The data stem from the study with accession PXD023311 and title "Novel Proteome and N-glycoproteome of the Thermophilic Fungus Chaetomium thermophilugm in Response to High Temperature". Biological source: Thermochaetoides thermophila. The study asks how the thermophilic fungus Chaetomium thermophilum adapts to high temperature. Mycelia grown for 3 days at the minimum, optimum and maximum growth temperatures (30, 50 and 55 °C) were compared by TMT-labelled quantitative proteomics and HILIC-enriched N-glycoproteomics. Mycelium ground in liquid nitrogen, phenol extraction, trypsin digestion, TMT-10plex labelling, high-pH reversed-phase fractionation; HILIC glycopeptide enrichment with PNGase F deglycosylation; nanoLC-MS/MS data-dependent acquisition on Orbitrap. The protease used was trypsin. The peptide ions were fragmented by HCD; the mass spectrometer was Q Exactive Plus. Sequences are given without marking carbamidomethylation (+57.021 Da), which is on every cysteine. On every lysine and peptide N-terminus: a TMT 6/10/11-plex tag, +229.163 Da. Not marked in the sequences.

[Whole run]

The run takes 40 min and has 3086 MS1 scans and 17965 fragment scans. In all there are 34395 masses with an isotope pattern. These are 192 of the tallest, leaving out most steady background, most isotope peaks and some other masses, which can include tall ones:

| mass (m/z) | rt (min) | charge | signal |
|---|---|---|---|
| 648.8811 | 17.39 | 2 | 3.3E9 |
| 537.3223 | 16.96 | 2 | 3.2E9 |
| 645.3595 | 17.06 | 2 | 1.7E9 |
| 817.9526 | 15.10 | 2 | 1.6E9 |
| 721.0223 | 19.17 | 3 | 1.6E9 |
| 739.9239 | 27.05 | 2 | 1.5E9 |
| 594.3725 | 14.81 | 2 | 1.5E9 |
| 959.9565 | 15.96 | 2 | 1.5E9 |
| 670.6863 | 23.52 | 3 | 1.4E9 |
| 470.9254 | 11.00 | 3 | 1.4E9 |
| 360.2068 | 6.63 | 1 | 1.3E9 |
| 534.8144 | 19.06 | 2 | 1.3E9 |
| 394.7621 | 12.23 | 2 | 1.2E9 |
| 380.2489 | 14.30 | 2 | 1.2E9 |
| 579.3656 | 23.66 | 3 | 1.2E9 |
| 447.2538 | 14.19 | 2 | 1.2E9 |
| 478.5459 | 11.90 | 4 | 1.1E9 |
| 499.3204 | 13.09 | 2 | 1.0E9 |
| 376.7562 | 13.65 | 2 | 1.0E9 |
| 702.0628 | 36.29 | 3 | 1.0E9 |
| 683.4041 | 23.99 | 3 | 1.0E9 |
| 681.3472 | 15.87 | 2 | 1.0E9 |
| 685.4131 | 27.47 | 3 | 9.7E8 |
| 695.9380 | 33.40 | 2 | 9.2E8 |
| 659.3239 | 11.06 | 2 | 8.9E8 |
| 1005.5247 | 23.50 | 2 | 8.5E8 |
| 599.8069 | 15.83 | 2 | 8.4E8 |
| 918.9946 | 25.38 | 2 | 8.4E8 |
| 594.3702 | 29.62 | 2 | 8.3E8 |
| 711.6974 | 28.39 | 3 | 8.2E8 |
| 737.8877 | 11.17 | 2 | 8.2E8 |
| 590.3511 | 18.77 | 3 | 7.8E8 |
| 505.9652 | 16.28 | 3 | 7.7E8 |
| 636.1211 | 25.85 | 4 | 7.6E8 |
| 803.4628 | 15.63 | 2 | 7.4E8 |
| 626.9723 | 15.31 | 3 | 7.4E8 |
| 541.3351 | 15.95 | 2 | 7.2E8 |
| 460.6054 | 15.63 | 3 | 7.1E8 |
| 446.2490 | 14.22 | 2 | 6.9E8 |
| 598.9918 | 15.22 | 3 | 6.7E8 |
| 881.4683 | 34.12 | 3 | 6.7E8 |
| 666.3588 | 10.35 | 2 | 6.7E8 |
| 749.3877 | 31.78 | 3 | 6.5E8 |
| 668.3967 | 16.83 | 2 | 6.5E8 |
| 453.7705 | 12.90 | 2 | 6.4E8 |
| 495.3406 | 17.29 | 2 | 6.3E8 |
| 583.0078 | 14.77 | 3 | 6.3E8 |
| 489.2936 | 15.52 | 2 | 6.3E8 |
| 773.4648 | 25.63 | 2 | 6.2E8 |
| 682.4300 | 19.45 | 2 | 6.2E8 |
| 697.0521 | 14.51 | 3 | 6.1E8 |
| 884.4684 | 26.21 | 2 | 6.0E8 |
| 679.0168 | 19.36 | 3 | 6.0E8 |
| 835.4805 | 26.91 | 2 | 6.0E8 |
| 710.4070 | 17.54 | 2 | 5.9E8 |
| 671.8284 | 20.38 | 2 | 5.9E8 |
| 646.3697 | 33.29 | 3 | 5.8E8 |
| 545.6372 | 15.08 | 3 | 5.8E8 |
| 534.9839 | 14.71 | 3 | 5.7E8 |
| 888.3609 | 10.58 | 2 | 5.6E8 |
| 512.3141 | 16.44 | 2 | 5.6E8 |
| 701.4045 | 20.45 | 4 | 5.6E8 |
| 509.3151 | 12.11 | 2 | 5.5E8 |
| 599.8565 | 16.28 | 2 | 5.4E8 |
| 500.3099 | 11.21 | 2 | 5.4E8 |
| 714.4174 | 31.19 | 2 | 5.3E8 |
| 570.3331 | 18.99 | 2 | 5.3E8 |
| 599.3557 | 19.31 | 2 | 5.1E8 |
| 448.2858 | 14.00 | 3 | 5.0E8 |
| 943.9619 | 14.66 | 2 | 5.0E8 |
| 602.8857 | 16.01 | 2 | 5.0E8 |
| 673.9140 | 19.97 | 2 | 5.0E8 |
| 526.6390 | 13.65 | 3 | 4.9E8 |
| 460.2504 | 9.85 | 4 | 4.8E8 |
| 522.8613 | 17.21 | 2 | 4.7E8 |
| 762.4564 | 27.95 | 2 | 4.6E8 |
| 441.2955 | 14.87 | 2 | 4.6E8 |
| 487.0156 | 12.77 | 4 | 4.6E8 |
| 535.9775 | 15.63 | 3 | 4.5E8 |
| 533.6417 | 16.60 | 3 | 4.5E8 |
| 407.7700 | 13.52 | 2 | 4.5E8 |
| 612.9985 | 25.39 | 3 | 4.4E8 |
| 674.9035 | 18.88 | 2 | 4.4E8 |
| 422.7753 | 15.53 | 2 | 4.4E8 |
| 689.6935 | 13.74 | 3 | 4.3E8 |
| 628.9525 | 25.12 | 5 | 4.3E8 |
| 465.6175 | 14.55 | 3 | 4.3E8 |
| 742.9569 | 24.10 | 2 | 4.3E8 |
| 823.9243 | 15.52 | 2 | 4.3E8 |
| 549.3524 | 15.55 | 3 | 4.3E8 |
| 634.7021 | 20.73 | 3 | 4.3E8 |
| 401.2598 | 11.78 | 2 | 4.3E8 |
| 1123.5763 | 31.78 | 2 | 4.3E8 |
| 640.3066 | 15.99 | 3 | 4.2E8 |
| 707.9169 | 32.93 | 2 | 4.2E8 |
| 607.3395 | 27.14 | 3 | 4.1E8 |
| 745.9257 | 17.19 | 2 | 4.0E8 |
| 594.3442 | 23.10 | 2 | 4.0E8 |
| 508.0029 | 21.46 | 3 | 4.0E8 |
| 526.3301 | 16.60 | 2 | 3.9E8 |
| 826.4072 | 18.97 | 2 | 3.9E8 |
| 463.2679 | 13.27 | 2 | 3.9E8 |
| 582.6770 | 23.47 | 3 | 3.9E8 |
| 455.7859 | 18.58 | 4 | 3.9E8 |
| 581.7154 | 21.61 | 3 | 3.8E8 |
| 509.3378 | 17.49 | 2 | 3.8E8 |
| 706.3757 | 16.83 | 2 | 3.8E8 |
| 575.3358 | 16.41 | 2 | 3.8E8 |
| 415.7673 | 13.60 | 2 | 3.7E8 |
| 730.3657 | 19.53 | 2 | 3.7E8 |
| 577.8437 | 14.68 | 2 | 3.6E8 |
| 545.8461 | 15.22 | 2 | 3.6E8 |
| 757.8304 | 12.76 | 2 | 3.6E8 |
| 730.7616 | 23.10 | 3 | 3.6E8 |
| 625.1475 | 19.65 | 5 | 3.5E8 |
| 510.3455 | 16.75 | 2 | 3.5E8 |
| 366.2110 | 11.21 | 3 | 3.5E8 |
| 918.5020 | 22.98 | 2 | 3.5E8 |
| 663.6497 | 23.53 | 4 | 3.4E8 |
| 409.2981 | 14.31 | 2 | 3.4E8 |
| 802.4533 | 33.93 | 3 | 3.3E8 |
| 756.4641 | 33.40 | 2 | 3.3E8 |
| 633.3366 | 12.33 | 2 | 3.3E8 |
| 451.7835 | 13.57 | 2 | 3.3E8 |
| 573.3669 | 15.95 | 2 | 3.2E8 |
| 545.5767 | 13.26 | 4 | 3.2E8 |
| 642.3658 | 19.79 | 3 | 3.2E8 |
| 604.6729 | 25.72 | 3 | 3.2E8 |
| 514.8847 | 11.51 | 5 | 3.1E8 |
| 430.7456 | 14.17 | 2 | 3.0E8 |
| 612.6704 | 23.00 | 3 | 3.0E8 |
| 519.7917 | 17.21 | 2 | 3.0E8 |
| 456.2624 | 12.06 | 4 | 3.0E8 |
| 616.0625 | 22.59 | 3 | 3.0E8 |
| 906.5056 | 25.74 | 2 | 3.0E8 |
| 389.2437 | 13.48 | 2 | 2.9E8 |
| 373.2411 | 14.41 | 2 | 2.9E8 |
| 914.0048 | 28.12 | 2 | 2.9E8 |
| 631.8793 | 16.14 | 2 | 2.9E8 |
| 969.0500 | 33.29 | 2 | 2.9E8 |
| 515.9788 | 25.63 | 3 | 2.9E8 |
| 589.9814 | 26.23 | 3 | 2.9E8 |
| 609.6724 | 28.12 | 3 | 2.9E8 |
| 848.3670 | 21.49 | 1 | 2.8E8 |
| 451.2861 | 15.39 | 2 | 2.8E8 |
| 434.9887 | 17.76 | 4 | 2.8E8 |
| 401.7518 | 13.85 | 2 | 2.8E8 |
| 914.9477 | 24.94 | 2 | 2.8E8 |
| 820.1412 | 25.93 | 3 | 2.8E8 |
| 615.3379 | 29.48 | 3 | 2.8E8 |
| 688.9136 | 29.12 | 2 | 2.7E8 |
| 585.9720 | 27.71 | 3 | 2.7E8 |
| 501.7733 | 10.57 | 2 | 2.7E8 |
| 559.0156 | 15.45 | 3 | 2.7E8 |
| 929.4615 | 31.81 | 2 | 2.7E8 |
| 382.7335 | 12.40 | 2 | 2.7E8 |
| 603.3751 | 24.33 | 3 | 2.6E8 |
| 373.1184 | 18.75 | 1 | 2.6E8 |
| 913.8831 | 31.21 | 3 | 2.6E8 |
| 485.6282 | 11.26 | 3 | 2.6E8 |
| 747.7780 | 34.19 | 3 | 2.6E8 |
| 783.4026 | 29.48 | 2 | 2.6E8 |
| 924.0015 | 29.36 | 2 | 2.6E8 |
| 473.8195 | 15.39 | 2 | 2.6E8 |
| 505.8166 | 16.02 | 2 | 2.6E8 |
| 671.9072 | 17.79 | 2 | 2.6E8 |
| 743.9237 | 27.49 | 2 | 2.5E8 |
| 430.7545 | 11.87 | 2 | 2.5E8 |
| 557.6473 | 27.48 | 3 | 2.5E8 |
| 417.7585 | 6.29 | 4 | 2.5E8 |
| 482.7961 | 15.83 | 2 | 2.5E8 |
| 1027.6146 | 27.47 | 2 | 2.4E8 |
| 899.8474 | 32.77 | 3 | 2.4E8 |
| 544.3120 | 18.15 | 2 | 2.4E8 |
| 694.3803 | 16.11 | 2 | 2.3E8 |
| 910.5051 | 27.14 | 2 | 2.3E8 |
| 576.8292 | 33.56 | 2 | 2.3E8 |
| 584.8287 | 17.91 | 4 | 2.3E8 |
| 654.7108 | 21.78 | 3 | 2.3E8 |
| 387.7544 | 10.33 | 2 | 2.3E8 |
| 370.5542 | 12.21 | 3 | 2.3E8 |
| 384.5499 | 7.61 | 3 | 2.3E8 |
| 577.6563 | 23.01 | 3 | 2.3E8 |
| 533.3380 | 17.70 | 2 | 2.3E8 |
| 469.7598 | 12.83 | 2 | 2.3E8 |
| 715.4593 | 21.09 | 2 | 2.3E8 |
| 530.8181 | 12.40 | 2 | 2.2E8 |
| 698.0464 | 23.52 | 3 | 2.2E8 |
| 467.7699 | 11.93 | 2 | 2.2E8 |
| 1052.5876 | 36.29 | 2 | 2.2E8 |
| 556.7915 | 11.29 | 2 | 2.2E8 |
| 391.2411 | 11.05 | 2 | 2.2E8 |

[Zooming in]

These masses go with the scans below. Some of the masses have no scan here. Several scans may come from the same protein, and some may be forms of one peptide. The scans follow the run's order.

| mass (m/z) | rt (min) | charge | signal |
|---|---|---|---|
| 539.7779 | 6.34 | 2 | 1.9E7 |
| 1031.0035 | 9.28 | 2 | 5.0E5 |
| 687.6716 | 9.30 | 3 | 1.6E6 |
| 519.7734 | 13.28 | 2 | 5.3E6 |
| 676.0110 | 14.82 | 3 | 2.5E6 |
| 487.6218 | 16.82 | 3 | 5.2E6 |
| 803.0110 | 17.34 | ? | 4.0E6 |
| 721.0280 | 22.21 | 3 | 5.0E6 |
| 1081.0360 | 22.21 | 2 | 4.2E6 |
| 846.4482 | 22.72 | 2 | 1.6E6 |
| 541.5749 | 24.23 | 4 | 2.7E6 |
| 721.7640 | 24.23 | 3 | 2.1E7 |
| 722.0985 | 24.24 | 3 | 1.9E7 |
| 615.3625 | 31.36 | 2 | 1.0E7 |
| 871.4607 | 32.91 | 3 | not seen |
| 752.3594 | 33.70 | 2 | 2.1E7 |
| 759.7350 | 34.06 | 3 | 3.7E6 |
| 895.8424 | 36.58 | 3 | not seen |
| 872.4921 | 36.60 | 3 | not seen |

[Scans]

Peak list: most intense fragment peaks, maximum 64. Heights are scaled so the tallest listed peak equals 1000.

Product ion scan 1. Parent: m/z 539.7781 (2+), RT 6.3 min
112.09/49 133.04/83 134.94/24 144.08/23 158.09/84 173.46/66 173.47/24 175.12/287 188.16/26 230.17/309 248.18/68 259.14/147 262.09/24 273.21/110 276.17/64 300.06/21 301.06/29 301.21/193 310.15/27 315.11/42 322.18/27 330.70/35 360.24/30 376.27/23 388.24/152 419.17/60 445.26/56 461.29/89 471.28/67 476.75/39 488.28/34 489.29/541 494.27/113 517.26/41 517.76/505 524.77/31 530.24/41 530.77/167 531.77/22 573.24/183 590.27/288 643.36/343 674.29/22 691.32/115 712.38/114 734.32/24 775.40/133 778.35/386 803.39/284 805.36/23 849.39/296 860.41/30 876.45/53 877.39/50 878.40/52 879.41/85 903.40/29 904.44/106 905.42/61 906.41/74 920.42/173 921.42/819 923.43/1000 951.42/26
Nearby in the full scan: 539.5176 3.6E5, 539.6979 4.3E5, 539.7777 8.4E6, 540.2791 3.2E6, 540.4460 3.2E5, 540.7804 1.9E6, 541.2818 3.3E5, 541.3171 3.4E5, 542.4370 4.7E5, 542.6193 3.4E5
Sequence: ASTPGCTR
ID confidence: 0.99
Protein: thioredoxin-dependent peroxiredoxin (CTHT_0063520, G0SEF1, Chaetomium thermophilum)
Labelled peaks:
mz,ion
175.12,y1+
276.17,y2+
590.27,y5+
691.32,y6+
778.35,y7+
301.21,b1+
388.24,b2+
489.29,b3+
643.36,b5+
803.39,b6+
904.44,b7+
158.09,y1-NH3+
259.14,y2-NH3+
419.17,y3-NH3+
573.24,y5-NH3+
674.29,y6-NH3+
471.28,b3-H2O+
273.21,a1+
360.24,a2+
461.29,a3+
775.40,a6+
530.77,parent-H2O++
262.09,int(CT)
315.11,int(PGC)
112.09,imm(R-NH3)
133.04,imm(C(cam))
230.17,cleaved tag

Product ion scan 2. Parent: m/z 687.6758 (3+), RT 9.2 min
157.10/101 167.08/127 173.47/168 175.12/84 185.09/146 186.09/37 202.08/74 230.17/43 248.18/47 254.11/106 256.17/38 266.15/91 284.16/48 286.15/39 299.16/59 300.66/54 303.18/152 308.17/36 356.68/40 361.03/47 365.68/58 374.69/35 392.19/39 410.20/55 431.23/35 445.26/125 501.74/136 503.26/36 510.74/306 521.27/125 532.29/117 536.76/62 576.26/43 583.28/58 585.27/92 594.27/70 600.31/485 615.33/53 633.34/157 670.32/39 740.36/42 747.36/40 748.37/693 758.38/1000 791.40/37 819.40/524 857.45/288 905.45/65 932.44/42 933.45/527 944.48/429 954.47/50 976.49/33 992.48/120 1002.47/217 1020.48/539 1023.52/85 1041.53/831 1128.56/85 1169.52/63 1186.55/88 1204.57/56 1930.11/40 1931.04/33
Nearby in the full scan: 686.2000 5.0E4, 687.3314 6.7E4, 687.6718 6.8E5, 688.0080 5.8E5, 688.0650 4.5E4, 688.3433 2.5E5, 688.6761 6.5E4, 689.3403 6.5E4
Sequence: SQSTDANSPSVASPAEQR
ID confidence: 0.90
Protein: Putative translation initiation factor (CTHT_0066060, G0SGE7, Chaetomium thermophilum)
Labelled peaks:
mz,ion
175.12,y1+
303.18,y2+
503.26,y4+
600.31,y5+
300.66,y5++
758.38,y7+
857.45,y8+
944.48,y9+
1041.53,y10+
521.27,y10++
1128.56,y11+
445.26,b2+
532.29,b3+
633.34,b4+
748.37,b5+
819.40,b6+
933.45,b7+
1020.48,b8+
1204.57,b10+
286.15,y2-NH3+
583.28,y5-NH3+
670.32,y6-NH3+
740.36,y7-H2O+
1023.52,y10-H2O+
615.33,b4-H2O+
1002.47,b8-H2O+
1186.55,b10-H2O+
791.40,a6+
905.45,a7+
992.48,a8+
157.10,int(SP-CO)
167.08,int(SP-H2O)
185.09,int(SP)
186.09,int(AN)
202.08,int(NS)
266.15,int(PSV-H2O)
284.16,int(PSV)
230.17,cleaved tag

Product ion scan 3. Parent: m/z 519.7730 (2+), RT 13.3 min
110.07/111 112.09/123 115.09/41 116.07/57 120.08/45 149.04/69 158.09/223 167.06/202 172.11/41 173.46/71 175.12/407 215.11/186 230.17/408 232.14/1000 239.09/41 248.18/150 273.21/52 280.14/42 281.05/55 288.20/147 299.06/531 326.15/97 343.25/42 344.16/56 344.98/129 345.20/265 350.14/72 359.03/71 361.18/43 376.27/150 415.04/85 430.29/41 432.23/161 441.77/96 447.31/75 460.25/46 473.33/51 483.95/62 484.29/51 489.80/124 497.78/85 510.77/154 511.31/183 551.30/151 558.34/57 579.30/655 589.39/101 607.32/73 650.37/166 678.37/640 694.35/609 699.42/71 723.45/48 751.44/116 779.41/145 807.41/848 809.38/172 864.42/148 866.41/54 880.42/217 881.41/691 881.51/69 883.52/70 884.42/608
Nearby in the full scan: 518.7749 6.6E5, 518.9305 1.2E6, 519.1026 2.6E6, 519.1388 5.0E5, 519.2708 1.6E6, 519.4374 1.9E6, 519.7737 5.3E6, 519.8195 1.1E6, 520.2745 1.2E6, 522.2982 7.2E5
Sequence: DSFVEGR
ID confidence: 0.99
Protein: DNA replication complex GINS protein SLD5 (CTHT_0053560, G0SDZ6, Chaetomium thermophilum)
Labelled peaks:
mz,ion
175.12,y1+
232.14,y2+
361.18,y3+
460.25,y4+
607.32,y5+
694.35,y6+
345.20,b1+
432.23,b2+
579.30,b3+
678.37,b4+
807.41,b5+
864.42,b6+
158.09,y1-NH3+
215.11,y2-NH3+
344.16,y3-NH3+
551.30,a3+
650.37,a4+
779.41,a5+
510.77,parent-H2O++
112.09,imm(R-NH3)
120.08,imm(F)
230.17,cleaved tag

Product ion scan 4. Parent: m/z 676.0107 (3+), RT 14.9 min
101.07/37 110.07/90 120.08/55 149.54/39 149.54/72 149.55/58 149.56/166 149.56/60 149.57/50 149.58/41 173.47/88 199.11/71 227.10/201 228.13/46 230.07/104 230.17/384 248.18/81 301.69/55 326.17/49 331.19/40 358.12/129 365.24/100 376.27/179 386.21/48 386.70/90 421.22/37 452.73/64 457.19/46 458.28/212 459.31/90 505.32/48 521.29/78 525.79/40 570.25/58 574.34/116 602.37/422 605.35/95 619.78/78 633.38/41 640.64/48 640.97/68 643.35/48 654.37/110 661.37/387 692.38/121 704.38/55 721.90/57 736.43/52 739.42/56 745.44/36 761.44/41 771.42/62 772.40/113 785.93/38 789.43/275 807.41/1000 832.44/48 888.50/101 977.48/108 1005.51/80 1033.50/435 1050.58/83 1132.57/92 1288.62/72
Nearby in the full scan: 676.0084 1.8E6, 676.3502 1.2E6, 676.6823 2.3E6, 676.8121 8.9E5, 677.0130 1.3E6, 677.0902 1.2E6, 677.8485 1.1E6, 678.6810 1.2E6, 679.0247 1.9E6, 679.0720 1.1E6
Sequence: no peptide assigned

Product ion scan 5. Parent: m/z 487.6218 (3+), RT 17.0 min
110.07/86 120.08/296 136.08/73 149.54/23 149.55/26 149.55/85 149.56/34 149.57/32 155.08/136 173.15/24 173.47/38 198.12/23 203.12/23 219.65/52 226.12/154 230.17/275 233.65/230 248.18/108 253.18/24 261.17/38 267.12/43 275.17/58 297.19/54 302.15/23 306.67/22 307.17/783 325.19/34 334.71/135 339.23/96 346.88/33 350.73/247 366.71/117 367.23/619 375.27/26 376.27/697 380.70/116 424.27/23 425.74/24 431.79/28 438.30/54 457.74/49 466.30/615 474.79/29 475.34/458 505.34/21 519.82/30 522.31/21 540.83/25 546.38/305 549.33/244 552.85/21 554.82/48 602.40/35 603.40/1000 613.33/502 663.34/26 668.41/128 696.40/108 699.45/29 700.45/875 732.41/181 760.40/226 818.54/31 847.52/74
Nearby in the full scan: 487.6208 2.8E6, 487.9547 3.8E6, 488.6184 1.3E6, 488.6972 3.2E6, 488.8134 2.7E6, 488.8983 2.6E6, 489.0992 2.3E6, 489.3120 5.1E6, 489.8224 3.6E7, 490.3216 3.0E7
Sequence: HVM(+15.99)FPGAVK selected as M+1
ID confidence: 0.99
Protein: 2-oxoisovalerate dehydrogenase subunit alpha (CTHT_0043530, G0S8V2, Chaetomium thermophilum)
Labelled peaks:
mz,ion
376.27,y1+
475.34,y2+
546.38,y3+
603.40,y4+
700.45,y5+
350.73,y5++
847.52,y6+
424.27,y6++
367.23,b1+
466.30,b2+
233.65,b2++
613.33,b3+
307.17,b3++
760.40,b4+
380.70,b4++
457.74,b6++
549.33,b3-CH4SO+
696.40,b4-CH4SO+
339.23,a1+
438.30,a2+
732.41,a4+
155.08,int(PG)
226.12,int(PGA)
302.15,int(FPG)
325.19,int(PGAV)
110.07,imm(H)
120.08,imm(F)
230.17,cleaved tag

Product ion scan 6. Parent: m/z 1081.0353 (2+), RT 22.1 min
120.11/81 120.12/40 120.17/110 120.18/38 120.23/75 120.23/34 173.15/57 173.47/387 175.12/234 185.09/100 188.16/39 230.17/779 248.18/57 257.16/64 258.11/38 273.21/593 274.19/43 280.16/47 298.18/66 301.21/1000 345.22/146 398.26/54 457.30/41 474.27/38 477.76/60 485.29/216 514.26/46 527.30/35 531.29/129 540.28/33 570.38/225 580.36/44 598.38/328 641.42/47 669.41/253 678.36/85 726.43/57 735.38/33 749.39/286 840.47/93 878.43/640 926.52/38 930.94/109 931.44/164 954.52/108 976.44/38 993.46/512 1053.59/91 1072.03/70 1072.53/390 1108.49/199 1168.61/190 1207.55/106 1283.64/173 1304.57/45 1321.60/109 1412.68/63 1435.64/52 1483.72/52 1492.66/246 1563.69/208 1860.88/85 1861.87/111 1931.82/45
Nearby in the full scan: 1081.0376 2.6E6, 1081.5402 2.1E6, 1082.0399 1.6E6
Sequence: APSIAGNNVDDEAFGEAVR
ID confidence: 0.99
Protein: Chalcone isomerase-like protein (CTHT_0068870, G0SH64, Chaetomium thermophilum)
Labelled peaks:
mz,ion
175.12,y1+
274.19,y2+
345.22,y3+
474.27,y4+
531.29,y5+
678.36,y6+
749.39,y7+
878.43,y8+
993.46,y9+
1108.49,y10+
1207.55,y11+
1321.60,y12+
1435.64,y13+
1492.66,y14+
1563.69,y15+
1860.88,y18+
930.94,y18++
301.21,b1+
398.26,b2+
485.29,b3+
598.38,b4+
669.41,b5+
726.43,b6+
840.47,b7+
954.52,b8+
1053.59,b9+
1168.61,b10+
1283.64,b11+
1412.68,b12+
1483.72,b13+
257.16,y2-NH3+
514.26,y5-NH3+
976.44,y9-NH3+
1304.57,y12-NH3+
580.36,b4-H2O+
273.21,a1+
457.30,a3+
570.38,a4+
641.42,a5+
926.52,a8+
1072.03,parent-H2O++
1072.53,parent-NH3++
185.09,int(PS)
258.11,int(GEA)
280.16,int(PSI-H2O)
298.18,int(PSI)
540.28,int(PSIAGN)
230.17,cleaved tag
931.44,y18++ iso1
1861.87,y18+ iso1

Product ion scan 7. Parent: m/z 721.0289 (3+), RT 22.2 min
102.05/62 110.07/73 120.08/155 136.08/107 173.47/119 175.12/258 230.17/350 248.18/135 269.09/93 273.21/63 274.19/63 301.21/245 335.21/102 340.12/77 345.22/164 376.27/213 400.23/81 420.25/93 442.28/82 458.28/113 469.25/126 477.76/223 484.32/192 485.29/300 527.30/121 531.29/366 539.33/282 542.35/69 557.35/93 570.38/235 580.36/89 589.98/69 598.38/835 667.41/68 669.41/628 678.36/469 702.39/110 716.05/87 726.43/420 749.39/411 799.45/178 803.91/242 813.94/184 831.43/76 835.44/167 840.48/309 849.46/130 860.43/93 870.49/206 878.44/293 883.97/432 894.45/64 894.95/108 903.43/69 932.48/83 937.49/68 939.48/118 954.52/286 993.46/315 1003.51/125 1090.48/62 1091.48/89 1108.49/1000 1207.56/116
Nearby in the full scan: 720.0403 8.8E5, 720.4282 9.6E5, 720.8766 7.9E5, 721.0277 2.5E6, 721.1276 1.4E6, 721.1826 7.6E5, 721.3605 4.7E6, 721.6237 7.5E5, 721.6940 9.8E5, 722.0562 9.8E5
The same neutral mass as scan 6, in a different charge state and at about the same time. Recurring here: that scan's y3+, y5+, y6+, y7+, y8+, y9+, y10+ and y11+.
Sequence: APSIAGNNVDDEAFGEAVR
ID confidence: 0.99
Protein: Chalcone isomerase-like protein (CTHT_0068870, G0SH64, Chaetomium thermophilum)
Labelled peaks:
mz,ion
175.12,y1+
274.19,y2+
345.22,y3+
531.29,y5+
678.36,y6+
749.39,y7+
878.44,y8+
993.46,y9+
1108.49,y10+
1207.56,y11+
301.21,b1+
485.29,b3+
598.38,b4+
669.41,b5+
726.43,b6+
840.48,b7+
954.52,b8+
860.43,y8-H2O+
1090.48,y10-H2O+
580.36,b4-H2O+
937.49,b8-NH3+
273.21,a1+
570.38,a4+
102.05,imm(E)
120.08,imm(F)
230.17,cleaved tag

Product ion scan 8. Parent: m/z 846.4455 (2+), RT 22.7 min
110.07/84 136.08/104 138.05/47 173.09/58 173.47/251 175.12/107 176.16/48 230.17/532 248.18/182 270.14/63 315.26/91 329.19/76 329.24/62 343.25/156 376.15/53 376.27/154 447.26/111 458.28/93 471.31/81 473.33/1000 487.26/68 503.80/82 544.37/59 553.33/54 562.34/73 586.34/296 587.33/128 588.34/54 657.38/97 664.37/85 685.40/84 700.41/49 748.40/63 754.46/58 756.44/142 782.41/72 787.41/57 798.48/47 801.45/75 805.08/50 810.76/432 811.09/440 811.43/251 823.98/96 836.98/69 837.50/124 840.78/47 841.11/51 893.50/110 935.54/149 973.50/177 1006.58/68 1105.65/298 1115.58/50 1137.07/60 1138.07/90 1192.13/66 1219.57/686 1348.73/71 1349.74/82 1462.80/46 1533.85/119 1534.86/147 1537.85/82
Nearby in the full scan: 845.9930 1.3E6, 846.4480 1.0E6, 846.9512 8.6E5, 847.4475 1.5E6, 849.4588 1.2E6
Sequence: VEELTGDMDPK
ID confidence: 0.99
Protein: DNA replication complex GINS protein SLD5 (CTHT_0053560, G0SDZ6, Chaetomium thermophilum)
Labelled peaks:
mz,ion
376.27,y1+
473.33,y2+
329.24,b1+
458.28,b2+
587.33,b3+
700.41,b4+
801.45,b5+
973.50,b7+
1219.57,b9+
230.17,cleaved tag
Another precursor seems to contribute: LQDAVHIVVGTPGR/2 at m/z 845.99, with y1+ 175.12, y3+ 329.19, b2+ 471.31, y5+ 487.26, b3+ 586.34, b4+ 657.38, y7+ 685.40, b5+ 756.44, y8+ 798.48, b6+ 893.50, y9+ 935.54, b7+ 1006.58, b8+ 1105.65, y13+ 1348.73

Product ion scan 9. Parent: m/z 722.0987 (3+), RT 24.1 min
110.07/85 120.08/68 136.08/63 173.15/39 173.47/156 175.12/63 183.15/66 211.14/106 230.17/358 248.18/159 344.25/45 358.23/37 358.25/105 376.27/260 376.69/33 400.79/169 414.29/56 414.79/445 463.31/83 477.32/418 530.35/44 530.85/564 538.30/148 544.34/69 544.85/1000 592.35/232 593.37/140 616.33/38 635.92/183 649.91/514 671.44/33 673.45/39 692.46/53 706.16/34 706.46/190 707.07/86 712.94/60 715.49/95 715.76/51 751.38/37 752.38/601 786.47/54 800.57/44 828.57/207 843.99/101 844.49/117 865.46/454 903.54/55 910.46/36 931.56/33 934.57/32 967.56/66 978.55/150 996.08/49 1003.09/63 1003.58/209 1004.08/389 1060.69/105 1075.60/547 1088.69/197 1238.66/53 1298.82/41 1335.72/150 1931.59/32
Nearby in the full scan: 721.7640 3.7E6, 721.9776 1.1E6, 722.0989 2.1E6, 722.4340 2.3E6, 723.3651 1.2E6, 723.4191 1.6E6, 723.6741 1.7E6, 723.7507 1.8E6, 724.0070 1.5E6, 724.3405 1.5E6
Sequence: QKLPYPLLCDTK selected as M+1
ID confidence: 0.99
Protein: thioredoxin-dependent peroxiredoxin (CTHT_0063520, G0SEF1, Chaetomium thermophilum)
Labelled peaks:
mz,ion
376.27,y1+
477.32,y2+
592.35,y3+
752.38,y4+
376.69,y4++
865.46,y5+
978.55,y6+
1075.60,y7+
538.30,y7++
1238.66,y8+
1335.72,y9+
903.54,y11++
358.23,b1+
715.49,b2+
358.25,b2++
828.57,b3+
414.79,b3++
463.31,b4++
1088.69,b5+
544.85,b5++
593.37,b6++
1298.82,b7+
649.91,b7++
706.46,b8++
786.47,b9++
843.99,b10++
800.57,a3+
1060.69,a5+
715.76,parent-H2O+++
183.15,int(LP-CO)
211.14,int(LP)
136.08,imm(Y)
230.17,cleaved tag
844.49,b10++ iso1

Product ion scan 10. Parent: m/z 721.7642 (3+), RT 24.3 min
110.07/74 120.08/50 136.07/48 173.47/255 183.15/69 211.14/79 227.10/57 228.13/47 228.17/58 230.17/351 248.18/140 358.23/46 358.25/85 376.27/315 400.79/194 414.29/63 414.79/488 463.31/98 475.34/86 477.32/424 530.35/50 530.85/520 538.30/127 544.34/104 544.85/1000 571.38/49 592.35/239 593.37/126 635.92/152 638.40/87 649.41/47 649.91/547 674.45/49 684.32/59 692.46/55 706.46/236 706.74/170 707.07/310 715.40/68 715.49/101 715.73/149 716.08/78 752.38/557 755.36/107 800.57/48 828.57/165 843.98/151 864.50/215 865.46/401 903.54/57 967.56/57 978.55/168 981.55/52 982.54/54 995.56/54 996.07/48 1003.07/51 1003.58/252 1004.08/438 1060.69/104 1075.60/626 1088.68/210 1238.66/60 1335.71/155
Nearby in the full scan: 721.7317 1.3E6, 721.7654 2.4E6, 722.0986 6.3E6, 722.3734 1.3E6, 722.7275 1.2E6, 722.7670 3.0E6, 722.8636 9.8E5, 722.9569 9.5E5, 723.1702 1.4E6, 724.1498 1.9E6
Sequence: QKLPYPLLCDTK
ID confidence: 0.99
Protein: thioredoxin-dependent peroxiredoxin (CTHT_0063520, G0SEF1, Chaetomium thermophilum)
Labelled peaks:
mz,ion
376.27,y1+
477.32,y2+
592.35,y3+
752.38,y4+
865.46,y5+
978.55,y6+
1075.60,y7+
538.30,y7++
1238.66,y8+
1335.71,y9+
903.54,y11++
358.23,b1+
715.49,b2+
358.25,b2++
828.57,b3+
414.79,b3++
463.31,b4++
1088.68,b5+
544.85,b5++
593.37,b6++
649.91,b7++
706.46,b8++
843.98,b10++
800.57,a3+
1060.69,a5+
716.08,parent-NH3+++
183.15,int(LP-CO)
211.14,int(LP)
136.07,imm(Y)
230.17,cleaved tag

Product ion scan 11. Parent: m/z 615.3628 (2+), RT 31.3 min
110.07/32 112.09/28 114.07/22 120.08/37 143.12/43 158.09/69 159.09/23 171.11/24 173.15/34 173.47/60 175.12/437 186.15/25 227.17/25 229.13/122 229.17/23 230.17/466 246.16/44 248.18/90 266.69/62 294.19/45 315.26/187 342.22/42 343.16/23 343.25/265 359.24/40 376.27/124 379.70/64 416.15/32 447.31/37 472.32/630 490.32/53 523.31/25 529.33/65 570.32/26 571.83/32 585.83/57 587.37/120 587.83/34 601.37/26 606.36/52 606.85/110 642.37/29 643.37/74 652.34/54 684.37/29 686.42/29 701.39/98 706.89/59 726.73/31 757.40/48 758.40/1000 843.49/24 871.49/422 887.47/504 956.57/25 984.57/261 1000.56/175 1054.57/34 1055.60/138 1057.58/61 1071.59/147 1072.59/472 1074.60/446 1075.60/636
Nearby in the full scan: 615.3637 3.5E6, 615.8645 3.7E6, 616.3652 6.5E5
Sequence: IWNDLLAR
ID confidence: 0.99
Protein: Chalcone isomerase-like protein (CTHT_0068870, G0SH64, Chaetomium thermophilum)
Labelled peaks:
mz,ion
175.12,y1+
246.16,y2+
359.24,y3+
472.32,y4+
701.39,y6+
887.47,y7+
343.25,b1+
529.33,b2+
643.37,b3+
758.40,b4+
871.49,b5+
984.57,b6+
1055.60,b7+
158.09,y1-NH3+
229.13,y2-NH3+
342.22,y3-NH3+
570.32,y5-NH3+
684.37,y6-NH3+
315.26,a1+
843.49,a5+
956.57,a6+
606.36,parent-H2O++
606.85,parent-NH3++
227.17,int(LL)
343.16,int(NDL)
416.15,int(WND)
112.09,imm(R-NH3)
159.09,imm(W)
230.17,cleaved tag

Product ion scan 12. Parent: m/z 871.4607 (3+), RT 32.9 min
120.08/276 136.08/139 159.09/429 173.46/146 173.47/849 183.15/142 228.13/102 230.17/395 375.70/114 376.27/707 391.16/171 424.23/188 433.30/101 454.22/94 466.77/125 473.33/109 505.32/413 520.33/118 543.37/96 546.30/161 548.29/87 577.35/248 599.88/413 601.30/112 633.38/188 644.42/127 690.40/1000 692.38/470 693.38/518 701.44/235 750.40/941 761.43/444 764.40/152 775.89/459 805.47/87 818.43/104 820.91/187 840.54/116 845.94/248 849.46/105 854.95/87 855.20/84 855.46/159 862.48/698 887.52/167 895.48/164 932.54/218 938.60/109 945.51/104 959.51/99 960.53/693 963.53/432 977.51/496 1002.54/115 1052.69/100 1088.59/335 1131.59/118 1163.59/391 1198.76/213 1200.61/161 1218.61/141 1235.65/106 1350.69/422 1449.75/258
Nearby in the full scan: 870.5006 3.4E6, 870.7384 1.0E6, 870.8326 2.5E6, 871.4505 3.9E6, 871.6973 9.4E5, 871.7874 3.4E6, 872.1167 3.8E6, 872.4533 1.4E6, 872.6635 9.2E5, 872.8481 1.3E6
Sequence: TVITGWDESFNAVTGLN(+0.98)GSGK
ID confidence: 0.99
Protein: Structural maintenance of chromosomes protein (CTHT_0033000, G0S5H7, Chaetomium thermophilum)
Labelled peaks:
mz,ion
376.27,y1+
433.30,y2+
520.33,y3+
577.35,y4+
692.38,y5+
805.47,y6+
862.48,y7+
963.53,y8+
543.37,b3+
644.42,b4+
701.44,b5+
887.52,b6+
1002.54,b7+
1131.59,b8+
1218.61,b9+
945.51,y8-H2O+
1200.61,b9-H2O+
120.08,imm(F)
159.09,imm(W)
230.17,cleaved tag

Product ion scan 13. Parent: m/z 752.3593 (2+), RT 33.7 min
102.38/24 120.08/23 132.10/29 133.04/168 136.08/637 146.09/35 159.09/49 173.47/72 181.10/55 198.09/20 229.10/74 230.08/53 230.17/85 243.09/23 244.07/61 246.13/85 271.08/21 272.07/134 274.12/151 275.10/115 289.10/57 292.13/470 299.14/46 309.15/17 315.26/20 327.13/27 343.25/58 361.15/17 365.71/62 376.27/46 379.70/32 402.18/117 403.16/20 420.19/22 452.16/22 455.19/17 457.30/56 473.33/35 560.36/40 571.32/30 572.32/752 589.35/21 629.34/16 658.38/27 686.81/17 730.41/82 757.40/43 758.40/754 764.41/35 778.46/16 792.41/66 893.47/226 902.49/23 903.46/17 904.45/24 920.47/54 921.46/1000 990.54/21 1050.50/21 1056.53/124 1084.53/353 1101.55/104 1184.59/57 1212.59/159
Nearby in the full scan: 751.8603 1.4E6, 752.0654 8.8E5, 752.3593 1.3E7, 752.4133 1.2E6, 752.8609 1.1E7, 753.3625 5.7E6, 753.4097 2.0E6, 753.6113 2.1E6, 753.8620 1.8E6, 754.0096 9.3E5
Sequence: LNDWYYQCL
ID confidence: 0.99
Protein: Carboxylic ester hydrolase (CTHT_0055310, G0SBZ2, Chaetomium thermophilum)
Labelled peaks:
mz,ion
132.10,y1+
292.13,y2+
420.19,y3+
343.25,b1+
457.30,b2+
572.32,b3+
758.40,b4+
921.46,b5+
1084.53,b6+
1212.59,b7+
274.12,y2-H2O+
402.18,y3-H2O+
403.16,y3-NH3+
903.46,b5-H2O+
904.45,b5-NH3+
315.26,a1+
730.41,a4+
893.47,a5+
1056.53,a6+
1184.59,a7+
289.10,int(QC)
299.14,int(YY-CO)
327.13,int(YY)
452.16,int(YQC)
455.19,int(YYQ)
133.04,imm(C(cam))
136.08,imm(Y)
159.09,imm(W)
230.17,cleaved tag

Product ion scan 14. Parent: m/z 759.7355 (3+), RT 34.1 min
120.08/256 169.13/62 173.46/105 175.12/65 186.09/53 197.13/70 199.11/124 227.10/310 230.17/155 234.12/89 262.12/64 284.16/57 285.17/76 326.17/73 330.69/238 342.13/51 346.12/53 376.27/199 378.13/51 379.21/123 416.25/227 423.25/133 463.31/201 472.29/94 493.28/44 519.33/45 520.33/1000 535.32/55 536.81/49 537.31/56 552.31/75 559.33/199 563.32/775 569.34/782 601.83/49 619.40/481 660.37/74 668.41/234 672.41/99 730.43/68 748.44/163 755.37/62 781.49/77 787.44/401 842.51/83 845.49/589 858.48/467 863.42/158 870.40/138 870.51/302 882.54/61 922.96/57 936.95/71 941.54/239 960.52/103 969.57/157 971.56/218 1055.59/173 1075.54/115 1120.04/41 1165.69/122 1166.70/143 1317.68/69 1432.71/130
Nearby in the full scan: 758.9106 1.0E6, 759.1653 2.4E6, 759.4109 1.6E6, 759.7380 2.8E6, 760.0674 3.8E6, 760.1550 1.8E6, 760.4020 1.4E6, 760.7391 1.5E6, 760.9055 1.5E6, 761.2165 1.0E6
Sequence: WFPPLANFDDPEVGSK
ID confidence: 0.99
Protein: Serum paraoxonase/arylesterase-like protein (CTHT_0068650, G0SH45, Chaetomium thermophilum)
Labelled peaks:
mz,ion
376.27,y1+
463.31,y2+
520.33,y3+
619.40,y4+
748.44,y5+
845.49,y6+
423.25,y6++
960.52,y7+
1075.54,y8+
416.25,b1+
563.32,b2+
660.37,b3+
870.51,b5+
941.54,b6+
1055.59,b7+
1317.68,b9+
1432.71,b10+
730.43,y5-H2O+
922.96,y15-NH3++
535.32,a2+
842.51,a5+
186.09,int(AN)
199.11,int(PE-CO)
227.10,int(PE)
234.12,int(NF-CO)
262.12,int(NF)
326.17,int(PEV)
342.13,int(DPE)
378.13,int(FDD)
493.28,int(PPLAN)
120.08,imm(F)
230.17,cleaved tag

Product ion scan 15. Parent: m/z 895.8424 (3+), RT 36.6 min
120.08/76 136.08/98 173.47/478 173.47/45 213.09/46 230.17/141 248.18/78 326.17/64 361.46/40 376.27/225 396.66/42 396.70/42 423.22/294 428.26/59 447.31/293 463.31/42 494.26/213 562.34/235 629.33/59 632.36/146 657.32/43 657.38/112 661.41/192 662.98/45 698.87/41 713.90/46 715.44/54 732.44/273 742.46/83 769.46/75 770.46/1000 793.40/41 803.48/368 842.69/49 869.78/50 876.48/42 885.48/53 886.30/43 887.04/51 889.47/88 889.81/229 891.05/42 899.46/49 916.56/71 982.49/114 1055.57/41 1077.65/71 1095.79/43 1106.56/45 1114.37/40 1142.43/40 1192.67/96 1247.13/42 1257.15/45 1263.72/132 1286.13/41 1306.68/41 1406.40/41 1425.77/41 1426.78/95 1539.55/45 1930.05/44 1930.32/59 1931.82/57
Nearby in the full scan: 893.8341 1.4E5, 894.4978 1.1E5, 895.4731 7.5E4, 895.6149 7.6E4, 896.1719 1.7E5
Sequence: LAENIPPLDAYLETIAAVDAK
ID confidence: 0.99
Protein: Putative actin cross-linking protein (CTHT_0070720, G0SFG4, Chaetomium thermophilum)
Labelled peaks:
mz,ion
376.27,y1+
447.31,y2+
562.34,y3+
661.41,y4+
732.44,y5+
803.48,y6+
916.56,y7+
657.38,b4+
770.46,b5+
1077.65,b8+
1192.67,b9+
1263.72,b10+
1426.78,b11+
742.46,a5+
326.17,int(PLD)
423.22,int(PPLD)
494.26,int(PPLDA)
657.32,int(PPLDAY)
136.08,imm(Y)
230.17,cleaved tag

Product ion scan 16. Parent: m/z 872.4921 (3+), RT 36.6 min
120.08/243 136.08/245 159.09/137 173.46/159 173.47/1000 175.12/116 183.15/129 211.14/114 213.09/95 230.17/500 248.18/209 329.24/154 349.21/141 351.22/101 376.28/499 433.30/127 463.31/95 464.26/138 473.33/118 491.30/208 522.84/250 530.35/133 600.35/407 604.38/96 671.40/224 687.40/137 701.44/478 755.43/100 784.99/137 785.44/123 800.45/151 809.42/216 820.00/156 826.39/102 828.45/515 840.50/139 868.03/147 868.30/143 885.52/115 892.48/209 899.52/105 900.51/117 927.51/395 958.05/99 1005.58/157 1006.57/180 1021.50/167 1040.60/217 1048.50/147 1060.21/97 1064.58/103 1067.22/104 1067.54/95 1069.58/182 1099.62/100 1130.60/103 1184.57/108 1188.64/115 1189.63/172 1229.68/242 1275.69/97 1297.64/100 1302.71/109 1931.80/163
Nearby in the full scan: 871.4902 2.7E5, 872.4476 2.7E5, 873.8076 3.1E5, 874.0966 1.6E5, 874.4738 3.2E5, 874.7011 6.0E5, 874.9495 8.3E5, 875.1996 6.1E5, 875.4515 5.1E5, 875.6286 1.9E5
Sequence: VLNMKPAEILAMIEEAAGTR
ID confidence: 0.85
Protein: Structural maintenance of chromosomes protein (CTHT_0033000, G0S5H7, Chaetomium thermophilum)
Labelled peaks:
mz,ion
175.12,y1+
1048.50,y10+
329.24,b1+
687.40,b4+
522.84,b5++
671.40,b8++
820.00,b11++
885.52,b12++
230.17,cleaved tag

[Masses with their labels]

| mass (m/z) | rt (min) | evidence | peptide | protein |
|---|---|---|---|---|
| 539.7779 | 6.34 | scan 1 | ASTPGCTR | thioredoxin-dependent peroxiredoxin (G0SEF1) |
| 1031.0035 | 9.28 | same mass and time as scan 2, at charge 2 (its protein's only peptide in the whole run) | SQSTDANSPSVASPAEQR | Putative translation initiation factor (G0SGE7) (rests on one peptide) |
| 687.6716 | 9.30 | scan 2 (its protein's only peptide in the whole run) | SQSTDANSPSVASPAEQR | Putative translation initiation factor (G0SGE7) (rests on one peptide) |
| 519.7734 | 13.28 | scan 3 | DSFVEGR | DNA replication complex GINS protein SLD5 (G0SDZ6) |
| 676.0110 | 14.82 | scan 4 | not assigned | - |
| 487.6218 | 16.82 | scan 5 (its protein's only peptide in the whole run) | HVM(+15.99)FPGAVK selected as M+1 | 2-oxoisovalerate dehydrogenase subunit alpha (G0S8V2) (rests on one peptide) |
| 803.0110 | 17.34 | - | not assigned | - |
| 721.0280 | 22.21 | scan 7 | APSIAGNNVDDEAFGEAVR | Chalcone isomerase-like protein (G0SH64) |
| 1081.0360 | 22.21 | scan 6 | APSIAGNNVDDEAFGEAVR | Chalcone isomerase-like protein (G0SH64) |
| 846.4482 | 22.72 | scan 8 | VEELTGDMDPK | DNA replication complex GINS protein SLD5 (G0SDZ6) |
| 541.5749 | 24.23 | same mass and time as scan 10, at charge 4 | QKLPYPLLCDTK | thioredoxin-dependent peroxiredoxin (G0SEF1) |
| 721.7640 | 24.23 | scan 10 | QKLPYPLLCDTK | thioredoxin-dependent peroxiredoxin (G0SEF1) |
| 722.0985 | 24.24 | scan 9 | QKLPYPLLCDTK selected as M+1 | thioredoxin-dependent peroxiredoxin (G0SEF1) |
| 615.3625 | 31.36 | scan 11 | IWNDLLAR | Chalcone isomerase-like protein (G0SH64) |
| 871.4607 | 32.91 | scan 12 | TVITGWDESFNAVTGLN(+0.98)GSGK | Structural maintenance of chromosomes protein (G0S5H7) |
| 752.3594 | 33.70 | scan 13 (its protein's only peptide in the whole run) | LNDWYYQCL | Carboxylic ester hydrolase (G0SBZ2) (rests on one peptide) |
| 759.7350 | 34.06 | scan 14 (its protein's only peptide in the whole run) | WFPPLANFDDPEVGSK | Serum paraoxonase/arylesterase-like protein (G0SH45) (rests on one peptide) |
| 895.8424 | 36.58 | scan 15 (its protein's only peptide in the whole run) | LAENIPPLDAYLETIAAVDAK | Putative actin cross-linking protein (G0SFG4) (rests on one peptide) |
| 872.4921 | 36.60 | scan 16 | VLNMKPAEILAMIEEAAGTR | Structural maintenance of chromosomes protein (G0S5H7) |

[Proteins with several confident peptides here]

- Scans 1, 9 and 10: 2 peptides of thioredoxin-dependent peroxiredoxin (CTHT_0063520, G0SEF1, Chaetomium thermophilum). These scans cover residues 109-116 and 154-165 of its 287 residues.
- Scans 3 and 8: 2 peptides of DNA replication complex GINS protein SLD5 (CTHT_0053560, G0SDZ6, Chaetomium thermophilum). These scans cover residues 63-73 and 180-186 of its 221 residues.
- Scans 6, 7 and 11: 2 peptides of Chalcone isomerase-like protein (CTHT_0068870, G0SH64, Chaetomium thermophilum). These scans cover residues 231-238 and 271-289 of its 394 residues.
- Scans 12 and 16: 2 peptides of Structural maintenance of chromosomes protein (CTHT_0033000, G0S5H7, Chaetomium thermophilum). These scans cover residues 18-38 and 153-172 of its 1179 residues.